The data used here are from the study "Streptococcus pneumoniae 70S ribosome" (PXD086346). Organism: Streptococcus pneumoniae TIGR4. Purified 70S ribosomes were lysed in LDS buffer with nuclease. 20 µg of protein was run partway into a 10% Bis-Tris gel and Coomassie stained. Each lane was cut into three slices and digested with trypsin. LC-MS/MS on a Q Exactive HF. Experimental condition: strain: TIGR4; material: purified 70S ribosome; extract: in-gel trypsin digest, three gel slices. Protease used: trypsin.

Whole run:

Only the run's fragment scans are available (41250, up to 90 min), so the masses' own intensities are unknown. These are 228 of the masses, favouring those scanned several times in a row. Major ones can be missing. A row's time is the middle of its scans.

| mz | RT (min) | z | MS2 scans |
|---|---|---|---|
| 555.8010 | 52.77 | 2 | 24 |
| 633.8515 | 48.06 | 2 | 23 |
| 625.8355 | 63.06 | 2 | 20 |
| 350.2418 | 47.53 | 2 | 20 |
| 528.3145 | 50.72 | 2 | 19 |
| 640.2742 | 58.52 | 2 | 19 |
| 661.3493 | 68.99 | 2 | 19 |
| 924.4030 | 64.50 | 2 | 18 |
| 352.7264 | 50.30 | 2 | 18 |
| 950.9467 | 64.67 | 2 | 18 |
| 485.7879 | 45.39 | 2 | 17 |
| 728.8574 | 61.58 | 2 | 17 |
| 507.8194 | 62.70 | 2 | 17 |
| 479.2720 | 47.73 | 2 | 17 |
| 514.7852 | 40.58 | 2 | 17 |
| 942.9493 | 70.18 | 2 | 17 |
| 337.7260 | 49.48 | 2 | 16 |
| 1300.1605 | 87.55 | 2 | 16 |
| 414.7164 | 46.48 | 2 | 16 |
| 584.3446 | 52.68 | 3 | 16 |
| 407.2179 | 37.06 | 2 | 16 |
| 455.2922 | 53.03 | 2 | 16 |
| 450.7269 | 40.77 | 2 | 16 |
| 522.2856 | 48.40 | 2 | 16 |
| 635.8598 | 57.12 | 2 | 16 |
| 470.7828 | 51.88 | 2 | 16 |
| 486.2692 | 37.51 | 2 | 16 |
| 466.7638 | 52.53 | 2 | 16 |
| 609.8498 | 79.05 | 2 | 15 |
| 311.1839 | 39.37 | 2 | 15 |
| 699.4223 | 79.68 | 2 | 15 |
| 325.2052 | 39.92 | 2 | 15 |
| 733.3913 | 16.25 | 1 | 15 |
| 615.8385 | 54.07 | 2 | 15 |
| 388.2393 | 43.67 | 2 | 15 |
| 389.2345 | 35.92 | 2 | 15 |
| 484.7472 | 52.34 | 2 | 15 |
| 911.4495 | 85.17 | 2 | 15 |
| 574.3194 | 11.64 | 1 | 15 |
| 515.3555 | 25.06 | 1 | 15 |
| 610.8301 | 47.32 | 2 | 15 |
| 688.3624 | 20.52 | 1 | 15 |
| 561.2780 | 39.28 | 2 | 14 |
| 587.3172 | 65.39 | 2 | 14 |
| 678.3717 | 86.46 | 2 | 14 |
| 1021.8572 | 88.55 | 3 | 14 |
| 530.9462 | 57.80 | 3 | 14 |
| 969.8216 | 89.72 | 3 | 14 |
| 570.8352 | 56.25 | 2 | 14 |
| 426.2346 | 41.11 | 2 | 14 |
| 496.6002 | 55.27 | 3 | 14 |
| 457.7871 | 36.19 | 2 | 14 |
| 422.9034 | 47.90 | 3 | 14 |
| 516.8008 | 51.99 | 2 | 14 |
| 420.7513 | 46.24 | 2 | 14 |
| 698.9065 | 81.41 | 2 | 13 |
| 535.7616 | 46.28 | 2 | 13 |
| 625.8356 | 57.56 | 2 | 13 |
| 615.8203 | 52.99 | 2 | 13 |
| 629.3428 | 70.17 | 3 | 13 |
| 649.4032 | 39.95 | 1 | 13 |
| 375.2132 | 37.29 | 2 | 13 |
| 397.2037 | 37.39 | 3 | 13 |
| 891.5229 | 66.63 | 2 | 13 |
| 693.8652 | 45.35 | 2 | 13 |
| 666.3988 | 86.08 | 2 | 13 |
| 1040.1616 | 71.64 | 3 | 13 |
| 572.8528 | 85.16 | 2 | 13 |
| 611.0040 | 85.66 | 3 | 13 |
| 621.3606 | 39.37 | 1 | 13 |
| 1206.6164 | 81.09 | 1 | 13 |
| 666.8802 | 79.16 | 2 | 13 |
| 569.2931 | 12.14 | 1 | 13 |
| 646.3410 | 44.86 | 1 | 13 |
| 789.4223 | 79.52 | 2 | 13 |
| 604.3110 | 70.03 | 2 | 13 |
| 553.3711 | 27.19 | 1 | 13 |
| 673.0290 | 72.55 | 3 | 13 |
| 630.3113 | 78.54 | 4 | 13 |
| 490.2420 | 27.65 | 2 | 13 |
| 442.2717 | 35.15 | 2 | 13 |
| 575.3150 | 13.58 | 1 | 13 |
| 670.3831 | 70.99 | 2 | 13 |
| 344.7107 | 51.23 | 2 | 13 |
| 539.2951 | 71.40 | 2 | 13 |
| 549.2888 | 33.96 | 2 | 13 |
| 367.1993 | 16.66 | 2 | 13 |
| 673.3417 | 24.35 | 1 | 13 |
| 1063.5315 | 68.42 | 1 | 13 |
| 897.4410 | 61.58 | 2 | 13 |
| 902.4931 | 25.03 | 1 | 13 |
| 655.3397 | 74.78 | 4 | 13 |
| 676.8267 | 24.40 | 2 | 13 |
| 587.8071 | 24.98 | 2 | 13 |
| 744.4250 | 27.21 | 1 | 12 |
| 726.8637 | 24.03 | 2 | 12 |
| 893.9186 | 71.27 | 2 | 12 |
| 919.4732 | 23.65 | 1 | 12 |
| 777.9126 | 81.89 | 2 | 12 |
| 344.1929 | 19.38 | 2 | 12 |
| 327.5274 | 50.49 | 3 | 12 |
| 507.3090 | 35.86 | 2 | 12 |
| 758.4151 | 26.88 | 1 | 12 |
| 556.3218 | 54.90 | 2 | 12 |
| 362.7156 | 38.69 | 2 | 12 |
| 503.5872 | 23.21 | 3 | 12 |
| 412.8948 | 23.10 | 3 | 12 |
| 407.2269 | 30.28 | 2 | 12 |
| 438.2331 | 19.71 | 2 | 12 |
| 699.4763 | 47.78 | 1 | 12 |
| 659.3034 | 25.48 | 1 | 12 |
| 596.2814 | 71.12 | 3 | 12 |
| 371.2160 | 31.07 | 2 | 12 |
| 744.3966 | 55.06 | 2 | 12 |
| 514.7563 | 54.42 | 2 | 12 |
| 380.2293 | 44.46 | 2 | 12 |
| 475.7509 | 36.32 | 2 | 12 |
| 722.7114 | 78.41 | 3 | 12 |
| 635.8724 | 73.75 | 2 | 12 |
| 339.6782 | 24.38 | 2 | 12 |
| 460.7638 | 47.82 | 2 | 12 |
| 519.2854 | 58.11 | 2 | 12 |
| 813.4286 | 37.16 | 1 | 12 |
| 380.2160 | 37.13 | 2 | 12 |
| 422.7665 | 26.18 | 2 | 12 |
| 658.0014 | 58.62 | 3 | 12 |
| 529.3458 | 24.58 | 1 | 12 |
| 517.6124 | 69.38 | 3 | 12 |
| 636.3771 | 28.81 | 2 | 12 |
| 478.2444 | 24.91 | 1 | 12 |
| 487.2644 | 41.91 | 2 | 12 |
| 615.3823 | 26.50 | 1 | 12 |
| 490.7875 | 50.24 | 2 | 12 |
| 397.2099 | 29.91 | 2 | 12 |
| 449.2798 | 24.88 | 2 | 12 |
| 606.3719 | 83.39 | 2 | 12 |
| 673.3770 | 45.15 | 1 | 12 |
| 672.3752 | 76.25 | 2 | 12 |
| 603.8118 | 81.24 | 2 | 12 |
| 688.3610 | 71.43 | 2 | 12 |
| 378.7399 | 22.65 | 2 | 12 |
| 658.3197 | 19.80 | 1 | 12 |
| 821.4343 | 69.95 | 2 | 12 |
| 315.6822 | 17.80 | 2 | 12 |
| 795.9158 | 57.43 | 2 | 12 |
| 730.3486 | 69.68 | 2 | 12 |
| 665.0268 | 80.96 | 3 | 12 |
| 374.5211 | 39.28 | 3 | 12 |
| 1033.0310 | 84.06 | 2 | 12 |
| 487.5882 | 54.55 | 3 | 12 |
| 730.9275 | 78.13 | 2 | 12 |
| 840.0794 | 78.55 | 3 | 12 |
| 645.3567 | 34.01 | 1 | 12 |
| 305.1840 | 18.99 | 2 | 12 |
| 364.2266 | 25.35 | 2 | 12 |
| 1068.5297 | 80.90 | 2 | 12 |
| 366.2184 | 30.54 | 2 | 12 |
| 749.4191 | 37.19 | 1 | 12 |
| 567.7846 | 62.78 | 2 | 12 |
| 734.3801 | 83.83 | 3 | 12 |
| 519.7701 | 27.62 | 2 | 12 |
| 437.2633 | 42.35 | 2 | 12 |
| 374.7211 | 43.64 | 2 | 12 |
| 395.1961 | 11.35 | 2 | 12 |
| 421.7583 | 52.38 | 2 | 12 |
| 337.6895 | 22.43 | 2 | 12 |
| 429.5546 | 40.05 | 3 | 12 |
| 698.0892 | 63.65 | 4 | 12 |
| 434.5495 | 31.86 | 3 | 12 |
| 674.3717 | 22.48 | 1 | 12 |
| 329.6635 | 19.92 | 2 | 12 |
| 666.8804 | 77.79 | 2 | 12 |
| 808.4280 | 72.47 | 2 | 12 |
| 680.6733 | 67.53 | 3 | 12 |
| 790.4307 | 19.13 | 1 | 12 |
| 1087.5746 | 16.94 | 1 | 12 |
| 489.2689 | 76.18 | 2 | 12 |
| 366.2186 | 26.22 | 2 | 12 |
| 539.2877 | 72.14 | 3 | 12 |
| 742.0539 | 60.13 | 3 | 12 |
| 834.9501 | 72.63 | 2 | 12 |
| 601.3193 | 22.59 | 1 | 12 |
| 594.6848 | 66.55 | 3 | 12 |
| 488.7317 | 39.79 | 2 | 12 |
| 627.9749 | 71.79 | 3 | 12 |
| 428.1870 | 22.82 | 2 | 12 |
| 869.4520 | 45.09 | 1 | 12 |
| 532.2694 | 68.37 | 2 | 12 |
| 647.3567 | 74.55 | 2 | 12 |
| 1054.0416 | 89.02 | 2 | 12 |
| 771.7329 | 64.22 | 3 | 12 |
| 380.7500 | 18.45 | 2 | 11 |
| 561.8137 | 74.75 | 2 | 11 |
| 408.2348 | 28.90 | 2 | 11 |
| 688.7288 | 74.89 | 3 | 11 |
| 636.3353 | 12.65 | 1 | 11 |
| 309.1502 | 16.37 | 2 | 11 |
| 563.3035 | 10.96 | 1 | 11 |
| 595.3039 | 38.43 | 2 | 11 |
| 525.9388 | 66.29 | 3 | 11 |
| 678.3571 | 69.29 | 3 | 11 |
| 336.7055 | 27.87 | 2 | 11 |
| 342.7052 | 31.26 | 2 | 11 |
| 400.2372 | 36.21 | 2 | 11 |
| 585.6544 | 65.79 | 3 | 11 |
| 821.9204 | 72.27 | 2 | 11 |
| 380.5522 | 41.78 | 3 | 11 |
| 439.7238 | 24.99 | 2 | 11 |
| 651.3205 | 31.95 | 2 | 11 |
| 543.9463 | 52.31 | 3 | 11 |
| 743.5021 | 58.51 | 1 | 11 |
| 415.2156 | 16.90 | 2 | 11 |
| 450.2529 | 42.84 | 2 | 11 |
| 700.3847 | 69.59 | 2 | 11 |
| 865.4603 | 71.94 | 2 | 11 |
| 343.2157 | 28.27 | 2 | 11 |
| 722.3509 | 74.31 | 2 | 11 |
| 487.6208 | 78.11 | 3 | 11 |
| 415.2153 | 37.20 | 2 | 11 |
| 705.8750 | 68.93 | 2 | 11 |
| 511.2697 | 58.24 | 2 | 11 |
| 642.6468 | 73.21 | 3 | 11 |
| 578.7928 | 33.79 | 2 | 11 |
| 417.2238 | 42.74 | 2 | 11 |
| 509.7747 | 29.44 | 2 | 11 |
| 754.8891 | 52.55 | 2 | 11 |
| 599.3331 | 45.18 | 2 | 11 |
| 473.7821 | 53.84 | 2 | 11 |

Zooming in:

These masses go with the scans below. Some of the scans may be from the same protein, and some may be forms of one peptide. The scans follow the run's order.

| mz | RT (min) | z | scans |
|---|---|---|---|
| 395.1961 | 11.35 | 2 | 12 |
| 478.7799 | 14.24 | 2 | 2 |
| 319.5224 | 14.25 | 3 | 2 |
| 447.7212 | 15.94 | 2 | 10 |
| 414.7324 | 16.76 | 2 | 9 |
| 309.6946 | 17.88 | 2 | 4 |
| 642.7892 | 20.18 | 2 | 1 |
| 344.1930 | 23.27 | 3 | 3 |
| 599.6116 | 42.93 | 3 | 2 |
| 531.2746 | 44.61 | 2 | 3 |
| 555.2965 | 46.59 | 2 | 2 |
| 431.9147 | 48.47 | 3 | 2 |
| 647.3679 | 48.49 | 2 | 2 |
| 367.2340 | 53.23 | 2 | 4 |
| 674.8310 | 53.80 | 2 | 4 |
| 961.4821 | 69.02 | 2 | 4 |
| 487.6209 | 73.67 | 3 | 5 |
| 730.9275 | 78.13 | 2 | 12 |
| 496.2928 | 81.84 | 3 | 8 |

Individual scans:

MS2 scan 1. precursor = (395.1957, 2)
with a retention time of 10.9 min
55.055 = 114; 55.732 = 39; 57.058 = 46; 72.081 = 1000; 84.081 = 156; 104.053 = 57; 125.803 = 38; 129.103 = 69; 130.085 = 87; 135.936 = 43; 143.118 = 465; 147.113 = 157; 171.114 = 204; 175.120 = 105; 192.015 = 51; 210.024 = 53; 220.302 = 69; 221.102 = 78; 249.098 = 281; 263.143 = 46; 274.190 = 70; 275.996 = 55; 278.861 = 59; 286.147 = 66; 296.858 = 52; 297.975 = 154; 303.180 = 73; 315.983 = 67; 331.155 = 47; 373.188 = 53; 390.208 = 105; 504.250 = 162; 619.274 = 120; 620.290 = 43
Assigned peaks:
y1 +R: 175.12
y3 +GA: 303.18
y4 +S: 390.21
y5 +N: 504.25
y6 +D: 619.27
b2 +VA: 171.11
y3-NH3: 286.15
y4-NH3: 373.19
a2: 143.12
V immonium: 72.08
Top candidate: VADNSGAR
Reliability: 0.99
Alternatives: none

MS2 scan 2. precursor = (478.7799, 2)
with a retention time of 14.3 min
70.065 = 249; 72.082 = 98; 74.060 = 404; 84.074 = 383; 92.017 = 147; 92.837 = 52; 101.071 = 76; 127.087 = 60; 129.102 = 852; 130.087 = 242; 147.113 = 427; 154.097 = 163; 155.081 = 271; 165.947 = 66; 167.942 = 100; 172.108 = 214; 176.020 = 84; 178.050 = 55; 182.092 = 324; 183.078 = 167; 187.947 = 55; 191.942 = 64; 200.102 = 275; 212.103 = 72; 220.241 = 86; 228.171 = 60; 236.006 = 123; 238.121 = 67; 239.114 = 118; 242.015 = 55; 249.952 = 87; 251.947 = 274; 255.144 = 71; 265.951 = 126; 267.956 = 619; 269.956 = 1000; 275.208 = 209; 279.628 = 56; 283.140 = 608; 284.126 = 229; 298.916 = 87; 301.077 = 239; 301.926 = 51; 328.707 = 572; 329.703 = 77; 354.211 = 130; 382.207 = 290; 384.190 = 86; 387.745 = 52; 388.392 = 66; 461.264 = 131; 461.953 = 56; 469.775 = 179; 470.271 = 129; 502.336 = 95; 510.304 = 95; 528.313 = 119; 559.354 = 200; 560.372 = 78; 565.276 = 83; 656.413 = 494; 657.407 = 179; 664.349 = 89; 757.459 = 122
Assigned peaks:
y1 +K: 147.11
y2 +K: 275.21
y5 +GAV: 502.34
y6 +G: 559.35
y7 +P: 656.41
y7++: 328.71
y8 +T: 757.46
b2 +QA: 200.10
y1-H2O: 129.10
y1-NH3: 130.09
b2-H2O: 182.09
b2-NH3: 183.08
b3-H2O: 283.14
b3-NH3: 284.13
b7-H2O: 565.28
b8-H2O: 664.35
a1: 101.07
a2: 172.11
precursor-H2O++: 469.78
precursor-NH3++: 470.27
internal PG-CO: 127.09
internal PG: 155.08
internal PGG: 212.10
internal VK: 228.17
internal PGGAV: 382.21
internal PGGAVK: 510.30
P immonium: 70.07
V immonium: 72.08
T immonium: 74.06
Top candidate: QATPGGAVKK
Reliability: 0.99
Alternatives: none

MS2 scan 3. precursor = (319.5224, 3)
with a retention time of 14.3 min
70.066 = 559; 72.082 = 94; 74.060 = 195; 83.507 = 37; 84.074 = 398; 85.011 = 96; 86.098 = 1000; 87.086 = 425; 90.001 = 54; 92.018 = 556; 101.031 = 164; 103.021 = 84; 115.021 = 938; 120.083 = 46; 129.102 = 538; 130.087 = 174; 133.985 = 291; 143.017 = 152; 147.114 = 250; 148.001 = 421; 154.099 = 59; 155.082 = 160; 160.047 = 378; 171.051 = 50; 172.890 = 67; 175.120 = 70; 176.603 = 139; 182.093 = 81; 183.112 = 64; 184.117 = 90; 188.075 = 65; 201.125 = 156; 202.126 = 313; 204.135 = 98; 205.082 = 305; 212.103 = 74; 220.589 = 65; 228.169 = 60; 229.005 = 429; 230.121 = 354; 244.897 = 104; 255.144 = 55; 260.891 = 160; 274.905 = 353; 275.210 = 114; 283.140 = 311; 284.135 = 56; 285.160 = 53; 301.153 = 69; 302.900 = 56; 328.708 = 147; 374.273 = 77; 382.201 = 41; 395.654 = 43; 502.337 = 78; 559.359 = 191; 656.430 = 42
Same neutral mass as scan 2, in a different charge state and at about the same time. Shared peaks include that scan's y1, y2, y5, y6 and y7++.
Assigned peaks:
y1 +K: 147.11
y1++: 74.06
y2 +K: 275.21
y3 +V: 374.27
y5 +GA: 502.34
y6 +G: 559.36
y7++ +P: 328.71
b3 +QAT: 301.15
y1-H2O: 129.10
y1-NH3: 130.09
b2-H2O: 182.09
b3-H2O: 283.14
internal PGG: 212.10
internal GGAV: 285.16
P immonium: 70.07
V immonium: 72.08
Top candidate: QATPGGAVKK
Reliability: 0.99
Alternatives: none

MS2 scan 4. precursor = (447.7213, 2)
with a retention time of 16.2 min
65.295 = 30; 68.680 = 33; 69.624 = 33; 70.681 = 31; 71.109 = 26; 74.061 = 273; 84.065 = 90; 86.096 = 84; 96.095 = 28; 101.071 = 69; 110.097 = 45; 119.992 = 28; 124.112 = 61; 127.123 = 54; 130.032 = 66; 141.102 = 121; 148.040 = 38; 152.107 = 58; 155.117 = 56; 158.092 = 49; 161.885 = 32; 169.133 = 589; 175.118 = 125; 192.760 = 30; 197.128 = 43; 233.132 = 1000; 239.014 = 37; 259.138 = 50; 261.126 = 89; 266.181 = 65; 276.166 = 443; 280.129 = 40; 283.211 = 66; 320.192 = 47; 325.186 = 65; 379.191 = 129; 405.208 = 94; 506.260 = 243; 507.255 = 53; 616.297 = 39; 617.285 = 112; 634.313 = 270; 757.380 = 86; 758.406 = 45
Assigned peaks:
y1 +R: 175.12
y2 +T: 276.17
y3 +E: 405.21
y4 +T: 506.26
y5 +Q: 634.31
b2 +M[+15.9949]I: 261.13
y1-NH3: 158.09
y2-NH3: 259.14
y5-H2O: 616.30
y5-NH3: 617.29
b2-CH4SO: 197.13
b3-CH4SO: 325.19
a2: 233.13
T immonium: 74.06
L/I immonium: 86.10
Q immonium: 101.07
Top candidate: M[+15.9949]IQTETR
Reliability: 0.99
Alternatives: none

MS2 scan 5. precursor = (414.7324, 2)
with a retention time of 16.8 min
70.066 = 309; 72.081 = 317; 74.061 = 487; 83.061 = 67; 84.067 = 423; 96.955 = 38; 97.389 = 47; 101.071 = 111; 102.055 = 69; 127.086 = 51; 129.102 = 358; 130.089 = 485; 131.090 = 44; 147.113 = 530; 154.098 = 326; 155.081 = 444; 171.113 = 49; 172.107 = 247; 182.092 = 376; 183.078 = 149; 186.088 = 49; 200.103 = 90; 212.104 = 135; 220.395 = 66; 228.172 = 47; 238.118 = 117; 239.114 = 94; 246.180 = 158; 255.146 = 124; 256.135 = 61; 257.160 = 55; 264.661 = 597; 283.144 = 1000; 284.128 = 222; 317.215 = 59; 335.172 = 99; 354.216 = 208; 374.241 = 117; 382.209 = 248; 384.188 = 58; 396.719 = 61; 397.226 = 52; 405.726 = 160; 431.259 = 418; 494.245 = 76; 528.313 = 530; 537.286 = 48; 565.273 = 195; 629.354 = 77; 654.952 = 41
Relative to scan 2, the neutral mass is about 128.10 Da lighter. The peaks in common include that scan's b2 and y1. Moved by the same mass, divided by the ion's charge: scan 2's y5 to 374.24 (y4 here), y6 to 431.26 (y5 here), y7 to 528.31 (y6 here), y7++ to 264.66 (y6++ here), y8 to 629.35 (y7 here).
Assigned peaks:
y1 +K: 147.11
y2 +V: 246.18
y3 +A: 317.22
y4 +G: 374.24
y5 +G: 431.26
y6 +P: 528.31
y6++: 264.66
y7 +T: 629.35
b2 +QA: 200.10
y1-H2O: 129.10
y1-NH3: 130.09
y2-H2O: 228.17
b2-H2O: 182.09
b2-NH3: 183.08
b3-H2O: 283.14
b3-NH3: 284.13
b7-H2O: 565.27
a1: 101.07
a2: 172.11
precursor-H2O++: 405.73
internal PG-CO: 127.09
internal PG: 155.08
internal AV: 171.11
internal GGA: 186.09
internal PGG: 212.10
internal PGGAV: 382.21
P immonium: 70.07
V immonium: 72.08
T immonium: 74.06
y1-NH3 M+1: 131.09
Top candidate: QATPGGAVK
Reliability: 0.99
Alternatives: none

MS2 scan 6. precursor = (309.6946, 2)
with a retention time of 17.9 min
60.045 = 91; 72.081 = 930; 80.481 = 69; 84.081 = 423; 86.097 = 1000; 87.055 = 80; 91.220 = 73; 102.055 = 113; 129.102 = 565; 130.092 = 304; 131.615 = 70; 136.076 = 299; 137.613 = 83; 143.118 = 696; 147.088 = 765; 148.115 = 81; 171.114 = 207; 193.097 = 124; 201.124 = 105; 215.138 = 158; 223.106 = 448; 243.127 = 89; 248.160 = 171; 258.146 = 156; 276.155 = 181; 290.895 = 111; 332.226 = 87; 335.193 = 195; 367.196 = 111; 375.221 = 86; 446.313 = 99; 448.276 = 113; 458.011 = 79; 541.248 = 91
Assigned peaks: none made
Top candidate: unknown

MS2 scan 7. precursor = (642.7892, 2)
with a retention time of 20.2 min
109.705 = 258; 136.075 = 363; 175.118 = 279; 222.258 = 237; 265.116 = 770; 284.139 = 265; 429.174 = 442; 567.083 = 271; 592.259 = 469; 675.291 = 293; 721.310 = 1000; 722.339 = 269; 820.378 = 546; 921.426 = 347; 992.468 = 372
Assigned peaks:
y1 +R: 175.12
y5: 592.26
y6 +E: 721.31
y7 +V: 820.38
y8 +T: 921.43
y9 +A: 992.47
b6-H2O: 675.29
a2: 265.12
Y immonium: 136.08
Top candidate: EYATVENSSER
Reliability: 0.99
Alternatives: none

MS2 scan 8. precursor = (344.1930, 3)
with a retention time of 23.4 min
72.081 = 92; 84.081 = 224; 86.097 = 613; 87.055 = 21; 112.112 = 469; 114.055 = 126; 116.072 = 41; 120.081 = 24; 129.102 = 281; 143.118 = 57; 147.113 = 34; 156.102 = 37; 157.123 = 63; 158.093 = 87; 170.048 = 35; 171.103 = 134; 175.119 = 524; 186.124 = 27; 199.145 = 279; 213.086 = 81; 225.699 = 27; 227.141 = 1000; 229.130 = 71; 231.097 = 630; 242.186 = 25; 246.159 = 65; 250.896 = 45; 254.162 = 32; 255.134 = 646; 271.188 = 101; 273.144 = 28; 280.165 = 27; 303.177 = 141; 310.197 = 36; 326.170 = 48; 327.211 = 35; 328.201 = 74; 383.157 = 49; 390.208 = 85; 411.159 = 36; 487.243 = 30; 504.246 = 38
Relative to scan 1, the neutral mass is about 241.18 Da heavier. Recurring here: that scan's y1, y3, y4 and y5.
Assigned peaks:
y1 +R: 175.12
y2 +A: 246.16
y3 +G: 303.18
y4 +S: 390.21
y5 +N: 504.25
b2 +LK: 242.19
y1-NH3: 158.09
y2-NH3: 229.13
V immonium: 72.08
K-NH3 immonium: 84.08
L/I immonium: 86.10
N immonium: 87.06
Top candidate: LKVADNSGAR
Reliability: 0.99
Alternatives: none

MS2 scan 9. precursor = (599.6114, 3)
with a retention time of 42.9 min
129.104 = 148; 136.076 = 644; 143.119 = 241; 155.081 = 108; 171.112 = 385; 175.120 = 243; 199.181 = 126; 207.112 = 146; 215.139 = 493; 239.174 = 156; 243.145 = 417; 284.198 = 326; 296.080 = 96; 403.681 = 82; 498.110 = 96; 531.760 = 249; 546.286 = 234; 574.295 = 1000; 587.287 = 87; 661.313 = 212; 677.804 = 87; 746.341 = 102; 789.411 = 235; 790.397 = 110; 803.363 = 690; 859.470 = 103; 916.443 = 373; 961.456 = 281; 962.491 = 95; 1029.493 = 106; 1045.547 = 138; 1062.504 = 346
Assigned peaks:
y1 +R: 175.12
y4 +EIE: 546.29
y5 +D: 661.31
y6 +K: 789.41
y8 +GD: 961.46
y9 +T: 1062.50
y9++: 531.76
y11++ +YE: 677.80
a2: 215.14
Y immonium: 136.08
Top candidate: LEEAYETGDKDEIER
Reliability: 0.99
Alternatives: none
Likely co-fragmented peptide: AVILGGDPSSGAR [z=2] - b2 171.11, b3 284.20, y6 574.30, y8 746.34, y9 803.36, y10 916.44

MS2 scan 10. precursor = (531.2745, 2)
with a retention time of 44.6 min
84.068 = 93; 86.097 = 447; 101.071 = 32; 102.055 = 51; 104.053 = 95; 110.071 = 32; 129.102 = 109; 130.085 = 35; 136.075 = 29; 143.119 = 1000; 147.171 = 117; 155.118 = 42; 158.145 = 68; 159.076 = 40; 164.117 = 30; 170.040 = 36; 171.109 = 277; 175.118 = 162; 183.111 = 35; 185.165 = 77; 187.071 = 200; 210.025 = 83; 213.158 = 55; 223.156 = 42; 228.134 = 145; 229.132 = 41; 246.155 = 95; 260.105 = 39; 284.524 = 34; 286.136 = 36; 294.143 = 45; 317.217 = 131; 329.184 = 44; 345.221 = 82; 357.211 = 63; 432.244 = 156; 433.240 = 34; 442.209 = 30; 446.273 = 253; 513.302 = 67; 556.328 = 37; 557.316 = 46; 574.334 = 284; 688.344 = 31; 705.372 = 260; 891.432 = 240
Assigned peaks:
y1 +R: 175.12
y2 +A: 246.16
y3 +V: 345.22
y4 +T: 446.27
y5 +Q: 574.33
y6 +M: 705.37
y8 +GE: 891.43
b2 +GL: 171.11
b3 +G: 228.13
y2-NH3: 229.13
y5-H2O: 556.33
y6-NH3: 688.34
a2: 143.12
internal GE-CO: 159.08
internal GE: 187.07
internal MQ: 260.11
L/I immonium: 86.10
Q immonium: 101.07
E immonium: 102.06
M immonium: 104.05
Top candidate: GLGEMQTVAR
Reliability: 0.99
Alternatives: none

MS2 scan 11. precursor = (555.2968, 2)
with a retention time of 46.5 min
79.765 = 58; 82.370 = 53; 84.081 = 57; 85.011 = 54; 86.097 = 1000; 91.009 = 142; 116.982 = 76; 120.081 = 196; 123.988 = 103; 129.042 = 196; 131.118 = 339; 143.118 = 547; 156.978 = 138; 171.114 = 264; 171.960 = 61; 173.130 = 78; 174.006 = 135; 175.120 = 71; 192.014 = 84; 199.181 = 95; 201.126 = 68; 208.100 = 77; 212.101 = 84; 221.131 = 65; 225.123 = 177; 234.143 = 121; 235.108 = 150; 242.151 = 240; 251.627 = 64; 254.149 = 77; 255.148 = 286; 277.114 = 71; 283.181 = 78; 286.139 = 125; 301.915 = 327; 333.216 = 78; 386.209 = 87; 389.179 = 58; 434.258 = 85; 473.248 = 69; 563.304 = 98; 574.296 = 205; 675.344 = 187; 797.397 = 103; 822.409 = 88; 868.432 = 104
Assigned peaks:
y2 +SK: 234.14
y3 +V: 333.22
y4 +T: 434.26
y5 +E: 563.30
y7 +SF: 797.40
y8 +A: 868.43
b2 +LQ: 242.15
b2-NH3: 225.12
K-NH3 immonium: 84.08
L/I immonium: 86.10
F immonium: 120.08
Top candidate: LQASFETVSK
Reliability: 0.99
Alternatives: none

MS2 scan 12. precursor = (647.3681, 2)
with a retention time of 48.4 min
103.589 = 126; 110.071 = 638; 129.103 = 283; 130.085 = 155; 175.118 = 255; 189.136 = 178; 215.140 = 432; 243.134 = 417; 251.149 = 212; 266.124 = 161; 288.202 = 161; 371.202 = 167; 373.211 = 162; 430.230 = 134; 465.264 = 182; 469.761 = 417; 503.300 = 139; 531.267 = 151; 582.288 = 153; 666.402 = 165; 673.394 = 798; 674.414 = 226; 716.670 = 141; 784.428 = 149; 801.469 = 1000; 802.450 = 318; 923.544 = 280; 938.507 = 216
Assigned peaks:
y1 +R: 175.12
y4 +TQV: 503.30
y6 +GL: 673.39
y7 +Q: 801.47
y8 +H: 938.51
y8++: 469.76
b2 +IE: 243.13
y7-NH3: 784.43
a2: 215.14
internal LH: 251.15
internal HQ: 266.12
H immonium: 110.07
Top candidate: IELHQGLTQVR
Reliability: 0.99
Alternatives: none

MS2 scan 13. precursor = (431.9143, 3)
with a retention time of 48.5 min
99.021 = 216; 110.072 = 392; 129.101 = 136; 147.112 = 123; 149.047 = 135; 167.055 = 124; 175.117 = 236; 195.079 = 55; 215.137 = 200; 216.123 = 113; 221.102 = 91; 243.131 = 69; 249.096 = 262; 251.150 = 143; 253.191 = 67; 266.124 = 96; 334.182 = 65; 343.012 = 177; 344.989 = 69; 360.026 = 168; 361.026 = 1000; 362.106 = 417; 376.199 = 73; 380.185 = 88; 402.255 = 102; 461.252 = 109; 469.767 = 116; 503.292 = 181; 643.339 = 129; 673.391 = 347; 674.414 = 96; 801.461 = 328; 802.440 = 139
Same neutral mass as scan 12, at another charge and at about the same time. Shared peaks include scan 12's b2, y1, y4, y6, y7 and y8++.
Assigned peaks:
y1 +R: 175.12
y4 +TQV: 503.29
y6 +GL: 673.39
y7 +Q: 801.46
y8++ +H: 469.77
b2 +IE: 243.13
y8-NH3++: 461.25
a2: 215.14
H immonium: 110.07
Top candidate: IELHQGLTQVR
Reliability: 0.99
Alternatives: none

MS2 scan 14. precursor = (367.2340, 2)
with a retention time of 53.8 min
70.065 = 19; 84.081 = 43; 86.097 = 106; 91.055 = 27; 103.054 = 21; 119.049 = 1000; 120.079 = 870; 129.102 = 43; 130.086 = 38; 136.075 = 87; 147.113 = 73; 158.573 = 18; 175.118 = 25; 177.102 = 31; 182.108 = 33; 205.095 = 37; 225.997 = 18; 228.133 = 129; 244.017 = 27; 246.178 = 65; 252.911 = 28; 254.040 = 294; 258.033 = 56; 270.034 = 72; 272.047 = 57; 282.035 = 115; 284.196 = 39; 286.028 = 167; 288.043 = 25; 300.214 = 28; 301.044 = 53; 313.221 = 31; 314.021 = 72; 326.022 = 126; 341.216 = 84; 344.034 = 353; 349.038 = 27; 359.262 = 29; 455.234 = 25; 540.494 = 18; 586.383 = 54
Assigned peaks:
y1 +K: 147.11
y2 +V: 246.18
y3 +L: 359.26
y6 +GGI: 586.38
b2 +FG: 205.10
y1-H2O: 129.10
y1-NH3: 130.09
a2: 177.10
internal GGI: 228.13
internal GIL: 284.20
internal GGIL: 341.22
K-NH3 immonium: 84.08
L/I immonium: 86.10
F immonium: 120.08
Top candidate: FGGILVK
Reliability: 0.75
Alternatives: none

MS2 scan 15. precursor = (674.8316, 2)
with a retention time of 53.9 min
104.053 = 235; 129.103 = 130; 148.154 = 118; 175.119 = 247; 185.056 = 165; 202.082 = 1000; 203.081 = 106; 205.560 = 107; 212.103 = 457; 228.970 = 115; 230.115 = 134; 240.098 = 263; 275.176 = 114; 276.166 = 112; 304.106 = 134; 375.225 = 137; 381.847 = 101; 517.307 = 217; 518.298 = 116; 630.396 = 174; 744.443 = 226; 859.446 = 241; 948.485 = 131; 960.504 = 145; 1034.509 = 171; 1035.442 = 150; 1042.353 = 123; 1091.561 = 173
Assigned peaks:
y1 +R: 175.12
y2 +T: 276.17
y4 +LQ: 517.31
y5 +L: 630.40
y6 +N: 744.44
y7 +D: 859.45
y8 +T: 960.50
y9 +M: 1091.56
b2-H2O: 240.10
a2: 230.12
M immonium: 104.05
Top candidate: QEMTDNLLQTR
Reliability: 0.99
Alternatives: none

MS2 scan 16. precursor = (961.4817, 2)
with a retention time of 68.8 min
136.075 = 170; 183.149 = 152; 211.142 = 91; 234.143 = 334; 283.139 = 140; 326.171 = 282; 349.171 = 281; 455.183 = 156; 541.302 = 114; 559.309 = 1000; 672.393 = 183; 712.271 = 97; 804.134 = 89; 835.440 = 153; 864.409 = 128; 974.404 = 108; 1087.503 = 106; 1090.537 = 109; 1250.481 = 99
Assigned peaks:
y2 +SK: 234.14
y3 +D: 349.17
y5 +PI: 559.31
y6 +L: 672.39
y7 +Y: 835.44
b2 +LP: 211.14
b10: 1087.50
y5-H2O: 541.30
a2: 183.15
internal PGQ: 283.14
internal PID: 326.17
Y immonium: 136.08
Top candidate: LPGQGDQEYVYLPIDSK
Reliability: 0.90
Alternatives: none

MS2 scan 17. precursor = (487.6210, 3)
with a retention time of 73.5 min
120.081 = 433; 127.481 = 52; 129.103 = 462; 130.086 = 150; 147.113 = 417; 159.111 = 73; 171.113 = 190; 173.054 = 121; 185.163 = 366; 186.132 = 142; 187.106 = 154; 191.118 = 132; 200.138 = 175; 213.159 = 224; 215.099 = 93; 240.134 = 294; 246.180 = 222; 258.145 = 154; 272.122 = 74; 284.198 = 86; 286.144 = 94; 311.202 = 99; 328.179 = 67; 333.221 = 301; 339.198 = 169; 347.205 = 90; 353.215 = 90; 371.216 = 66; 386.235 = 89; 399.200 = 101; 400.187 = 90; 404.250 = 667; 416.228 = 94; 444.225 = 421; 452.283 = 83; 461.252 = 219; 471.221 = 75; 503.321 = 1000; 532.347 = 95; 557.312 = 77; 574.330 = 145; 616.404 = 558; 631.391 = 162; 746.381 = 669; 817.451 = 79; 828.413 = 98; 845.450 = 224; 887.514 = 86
Assigned peaks:
y1 +K: 147.11
y2 +V: 246.18
y4 +AS: 404.25
y5 +V: 503.32
y6 +I: 616.40
y9 +GDV: 887.51
b3 +KFA: 347.21
b4 +N: 461.25
b5 +I: 574.33
b7 +GD: 746.38
b8 +V: 845.45
y1-H2O: 129.10
y1-NH3: 130.09
y4-H2O: 386.24
b4-NH3: 444.23
b5-NH3: 557.31
b8-NH3: 828.41
a8: 817.45
internal SV-CO: 159.11
internal IG: 171.11
internal GD: 173.05
internal VI-CO: 185.16
internal SV: 187.11
internal VI: 213.16
internal VAS-H2O: 240.13
internal VAS: 258.15
internal GDV: 272.12
internal IVA: 284.20
F immonium: 120.08
Top candidate: KFANIGDVIVASVK
Reliability: 0.99
Alternatives: none

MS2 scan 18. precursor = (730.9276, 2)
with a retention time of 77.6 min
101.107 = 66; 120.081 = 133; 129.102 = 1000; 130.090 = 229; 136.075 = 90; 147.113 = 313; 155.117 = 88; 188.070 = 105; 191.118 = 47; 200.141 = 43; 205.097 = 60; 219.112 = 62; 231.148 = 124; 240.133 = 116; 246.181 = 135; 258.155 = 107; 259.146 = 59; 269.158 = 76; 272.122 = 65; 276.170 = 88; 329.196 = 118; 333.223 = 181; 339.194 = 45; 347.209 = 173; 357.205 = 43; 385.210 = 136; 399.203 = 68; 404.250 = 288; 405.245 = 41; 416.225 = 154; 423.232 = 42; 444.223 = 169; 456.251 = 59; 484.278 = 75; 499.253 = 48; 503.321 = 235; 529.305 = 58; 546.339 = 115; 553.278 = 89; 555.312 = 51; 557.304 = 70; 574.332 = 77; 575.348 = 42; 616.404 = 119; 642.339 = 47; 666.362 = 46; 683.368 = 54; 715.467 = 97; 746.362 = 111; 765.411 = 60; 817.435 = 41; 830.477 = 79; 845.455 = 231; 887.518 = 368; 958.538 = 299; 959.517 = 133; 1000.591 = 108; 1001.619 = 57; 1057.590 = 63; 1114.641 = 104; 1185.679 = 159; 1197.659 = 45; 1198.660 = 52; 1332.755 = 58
The same neutral mass as scan 17, in a different charge state, but 4 min later. Shared peaks include scan 17's b5, b8, y1, y2, y4, y5, y6 and y9.
Assigned peaks:
y1 +K: 147.11
y2 +V: 246.18
y4 +AS: 404.25
y5 +V: 503.32
y6 +I: 616.40
y7 +V: 715.47
y9 +GD: 887.52
y10 +I: 1000.59
y11 +N: 1114.64
y12 +A: 1185.68
y13 +F: 1332.76
b2 +KF: 276.17
b3 +A: 347.21
b5 +NI: 574.33
b8 +GDV: 845.46
b8++: 423.23
b9 +I: 958.54
b10 +V: 1057.59
b10++: 529.31
y1-H2O: 129.10
b2-H2O: 258.16
b2-NH3: 259.15
b3-H2O: 329.20
b4-NH3: 444.22
b5-NH3: 557.30
b12-H2O: 1197.66
b12-NH3: 1198.66
a1: 101.11
a5: 546.34
internal FA-CO: 191.12
internal FA: 219.11
internal GDV: 272.12
internal IGDV: 385.21
F immonium: 120.08
Top candidate: KFANIGDVIVASVK
Reliability: 0.99
Alternatives: none

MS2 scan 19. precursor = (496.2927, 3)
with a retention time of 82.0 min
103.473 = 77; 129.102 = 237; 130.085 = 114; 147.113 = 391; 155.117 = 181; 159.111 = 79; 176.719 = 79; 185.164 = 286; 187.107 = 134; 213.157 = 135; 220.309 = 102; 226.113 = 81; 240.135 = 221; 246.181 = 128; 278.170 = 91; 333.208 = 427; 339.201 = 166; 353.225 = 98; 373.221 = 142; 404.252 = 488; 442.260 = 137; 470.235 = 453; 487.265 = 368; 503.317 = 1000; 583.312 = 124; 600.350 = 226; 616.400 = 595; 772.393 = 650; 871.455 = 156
Relative to scan 17, the neutral mass is about 26.02 Da heavier. Recurring here: scan 17's y1, y2, y4, y5 and y6. Moved by the same mass: that scan's b3 to 373.22, b4 to 487.27, b5 to 600.35, b7 to 772.39, b8 to 871.46.
Assigned peaks:
y1 +K: 147.11
y2 +V: 246.18
y3 +S: 333.21
y4 +A: 404.25
y5 +V: 503.32
y6 +I: 616.40
b1 +[+26.0157]-K: 155.12
b3 +FA: 373.22
b4 +N: 487.27
b5 +I: 600.35
b7 +GD: 772.39
b8 +V: 871.46
y1-H2O: 129.10
y1-NH3: 130.09
b4-NH3: 470.24
internal SV-CO: 159.11
internal VI-CO: 185.16
internal SV: 187.11
internal VI: 213.16
Top candidate: [+26.0157]-KFANIGDVIVASVK
Reliability: 0.90
Alternatives: none

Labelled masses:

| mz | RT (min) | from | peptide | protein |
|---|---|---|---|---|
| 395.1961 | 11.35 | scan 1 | VADNSGAR | rplN |
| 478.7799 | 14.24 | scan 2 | QATPGGAVKK | rplN |
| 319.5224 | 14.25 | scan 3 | QATPGGAVKK | rplN |
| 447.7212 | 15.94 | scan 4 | M[+15.9949]IQTETR | rplN |
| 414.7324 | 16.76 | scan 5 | QATPGGAVK | rplN |
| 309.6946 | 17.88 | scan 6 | unknown | - |
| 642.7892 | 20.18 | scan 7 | EYATVENSSER | ccs50 |
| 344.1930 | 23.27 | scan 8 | LKVADNSGAR | rplN |
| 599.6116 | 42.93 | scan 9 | LEEAYETGDKDEIER | ccs50 |
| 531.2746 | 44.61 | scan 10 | GLGEMQTVAR | ccs50 |
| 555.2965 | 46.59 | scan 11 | LQASFETVSK | ccs50 |
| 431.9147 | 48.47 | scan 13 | IELHQGLTQVR | ccs50 |
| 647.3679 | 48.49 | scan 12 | IELHQGLTQVR | ccs50 |
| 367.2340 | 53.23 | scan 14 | FGGILVK (uncertain) | ccs50, if the peptide is right |
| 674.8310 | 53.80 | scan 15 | QEMTDNLLQTR | ccs50 |
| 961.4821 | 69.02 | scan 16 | LPGQGDQEYVYLPIDSK | ccs50 |
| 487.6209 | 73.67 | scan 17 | KFANIGDVIVASVK | rplN |
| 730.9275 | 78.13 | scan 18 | KFANIGDVIVASVK | rplN |
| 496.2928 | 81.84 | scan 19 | [+26.0157]-KFANIGDVIVASVK | rplN |

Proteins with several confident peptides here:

- Scans 1, 2, 3, 4, 5, 8, 17, 18 and 19: 6 peptides of Large ribosomal subunit protein uL14 (rplN, P0A473). These scans cover residues 1-17 and 31-54 of its 122 residues.
- Scans 7, 9, 10, 11, 12, 13, 15 and 16: 7 peptides of Competence-induced protein Ccs50 (ccs50, A0A0H2URR5). These scans cover residues 76-97, 134-143, 151-160, 199-209, 216-232 and 241-255 of its 418 residues. Scan 14 may belong here too.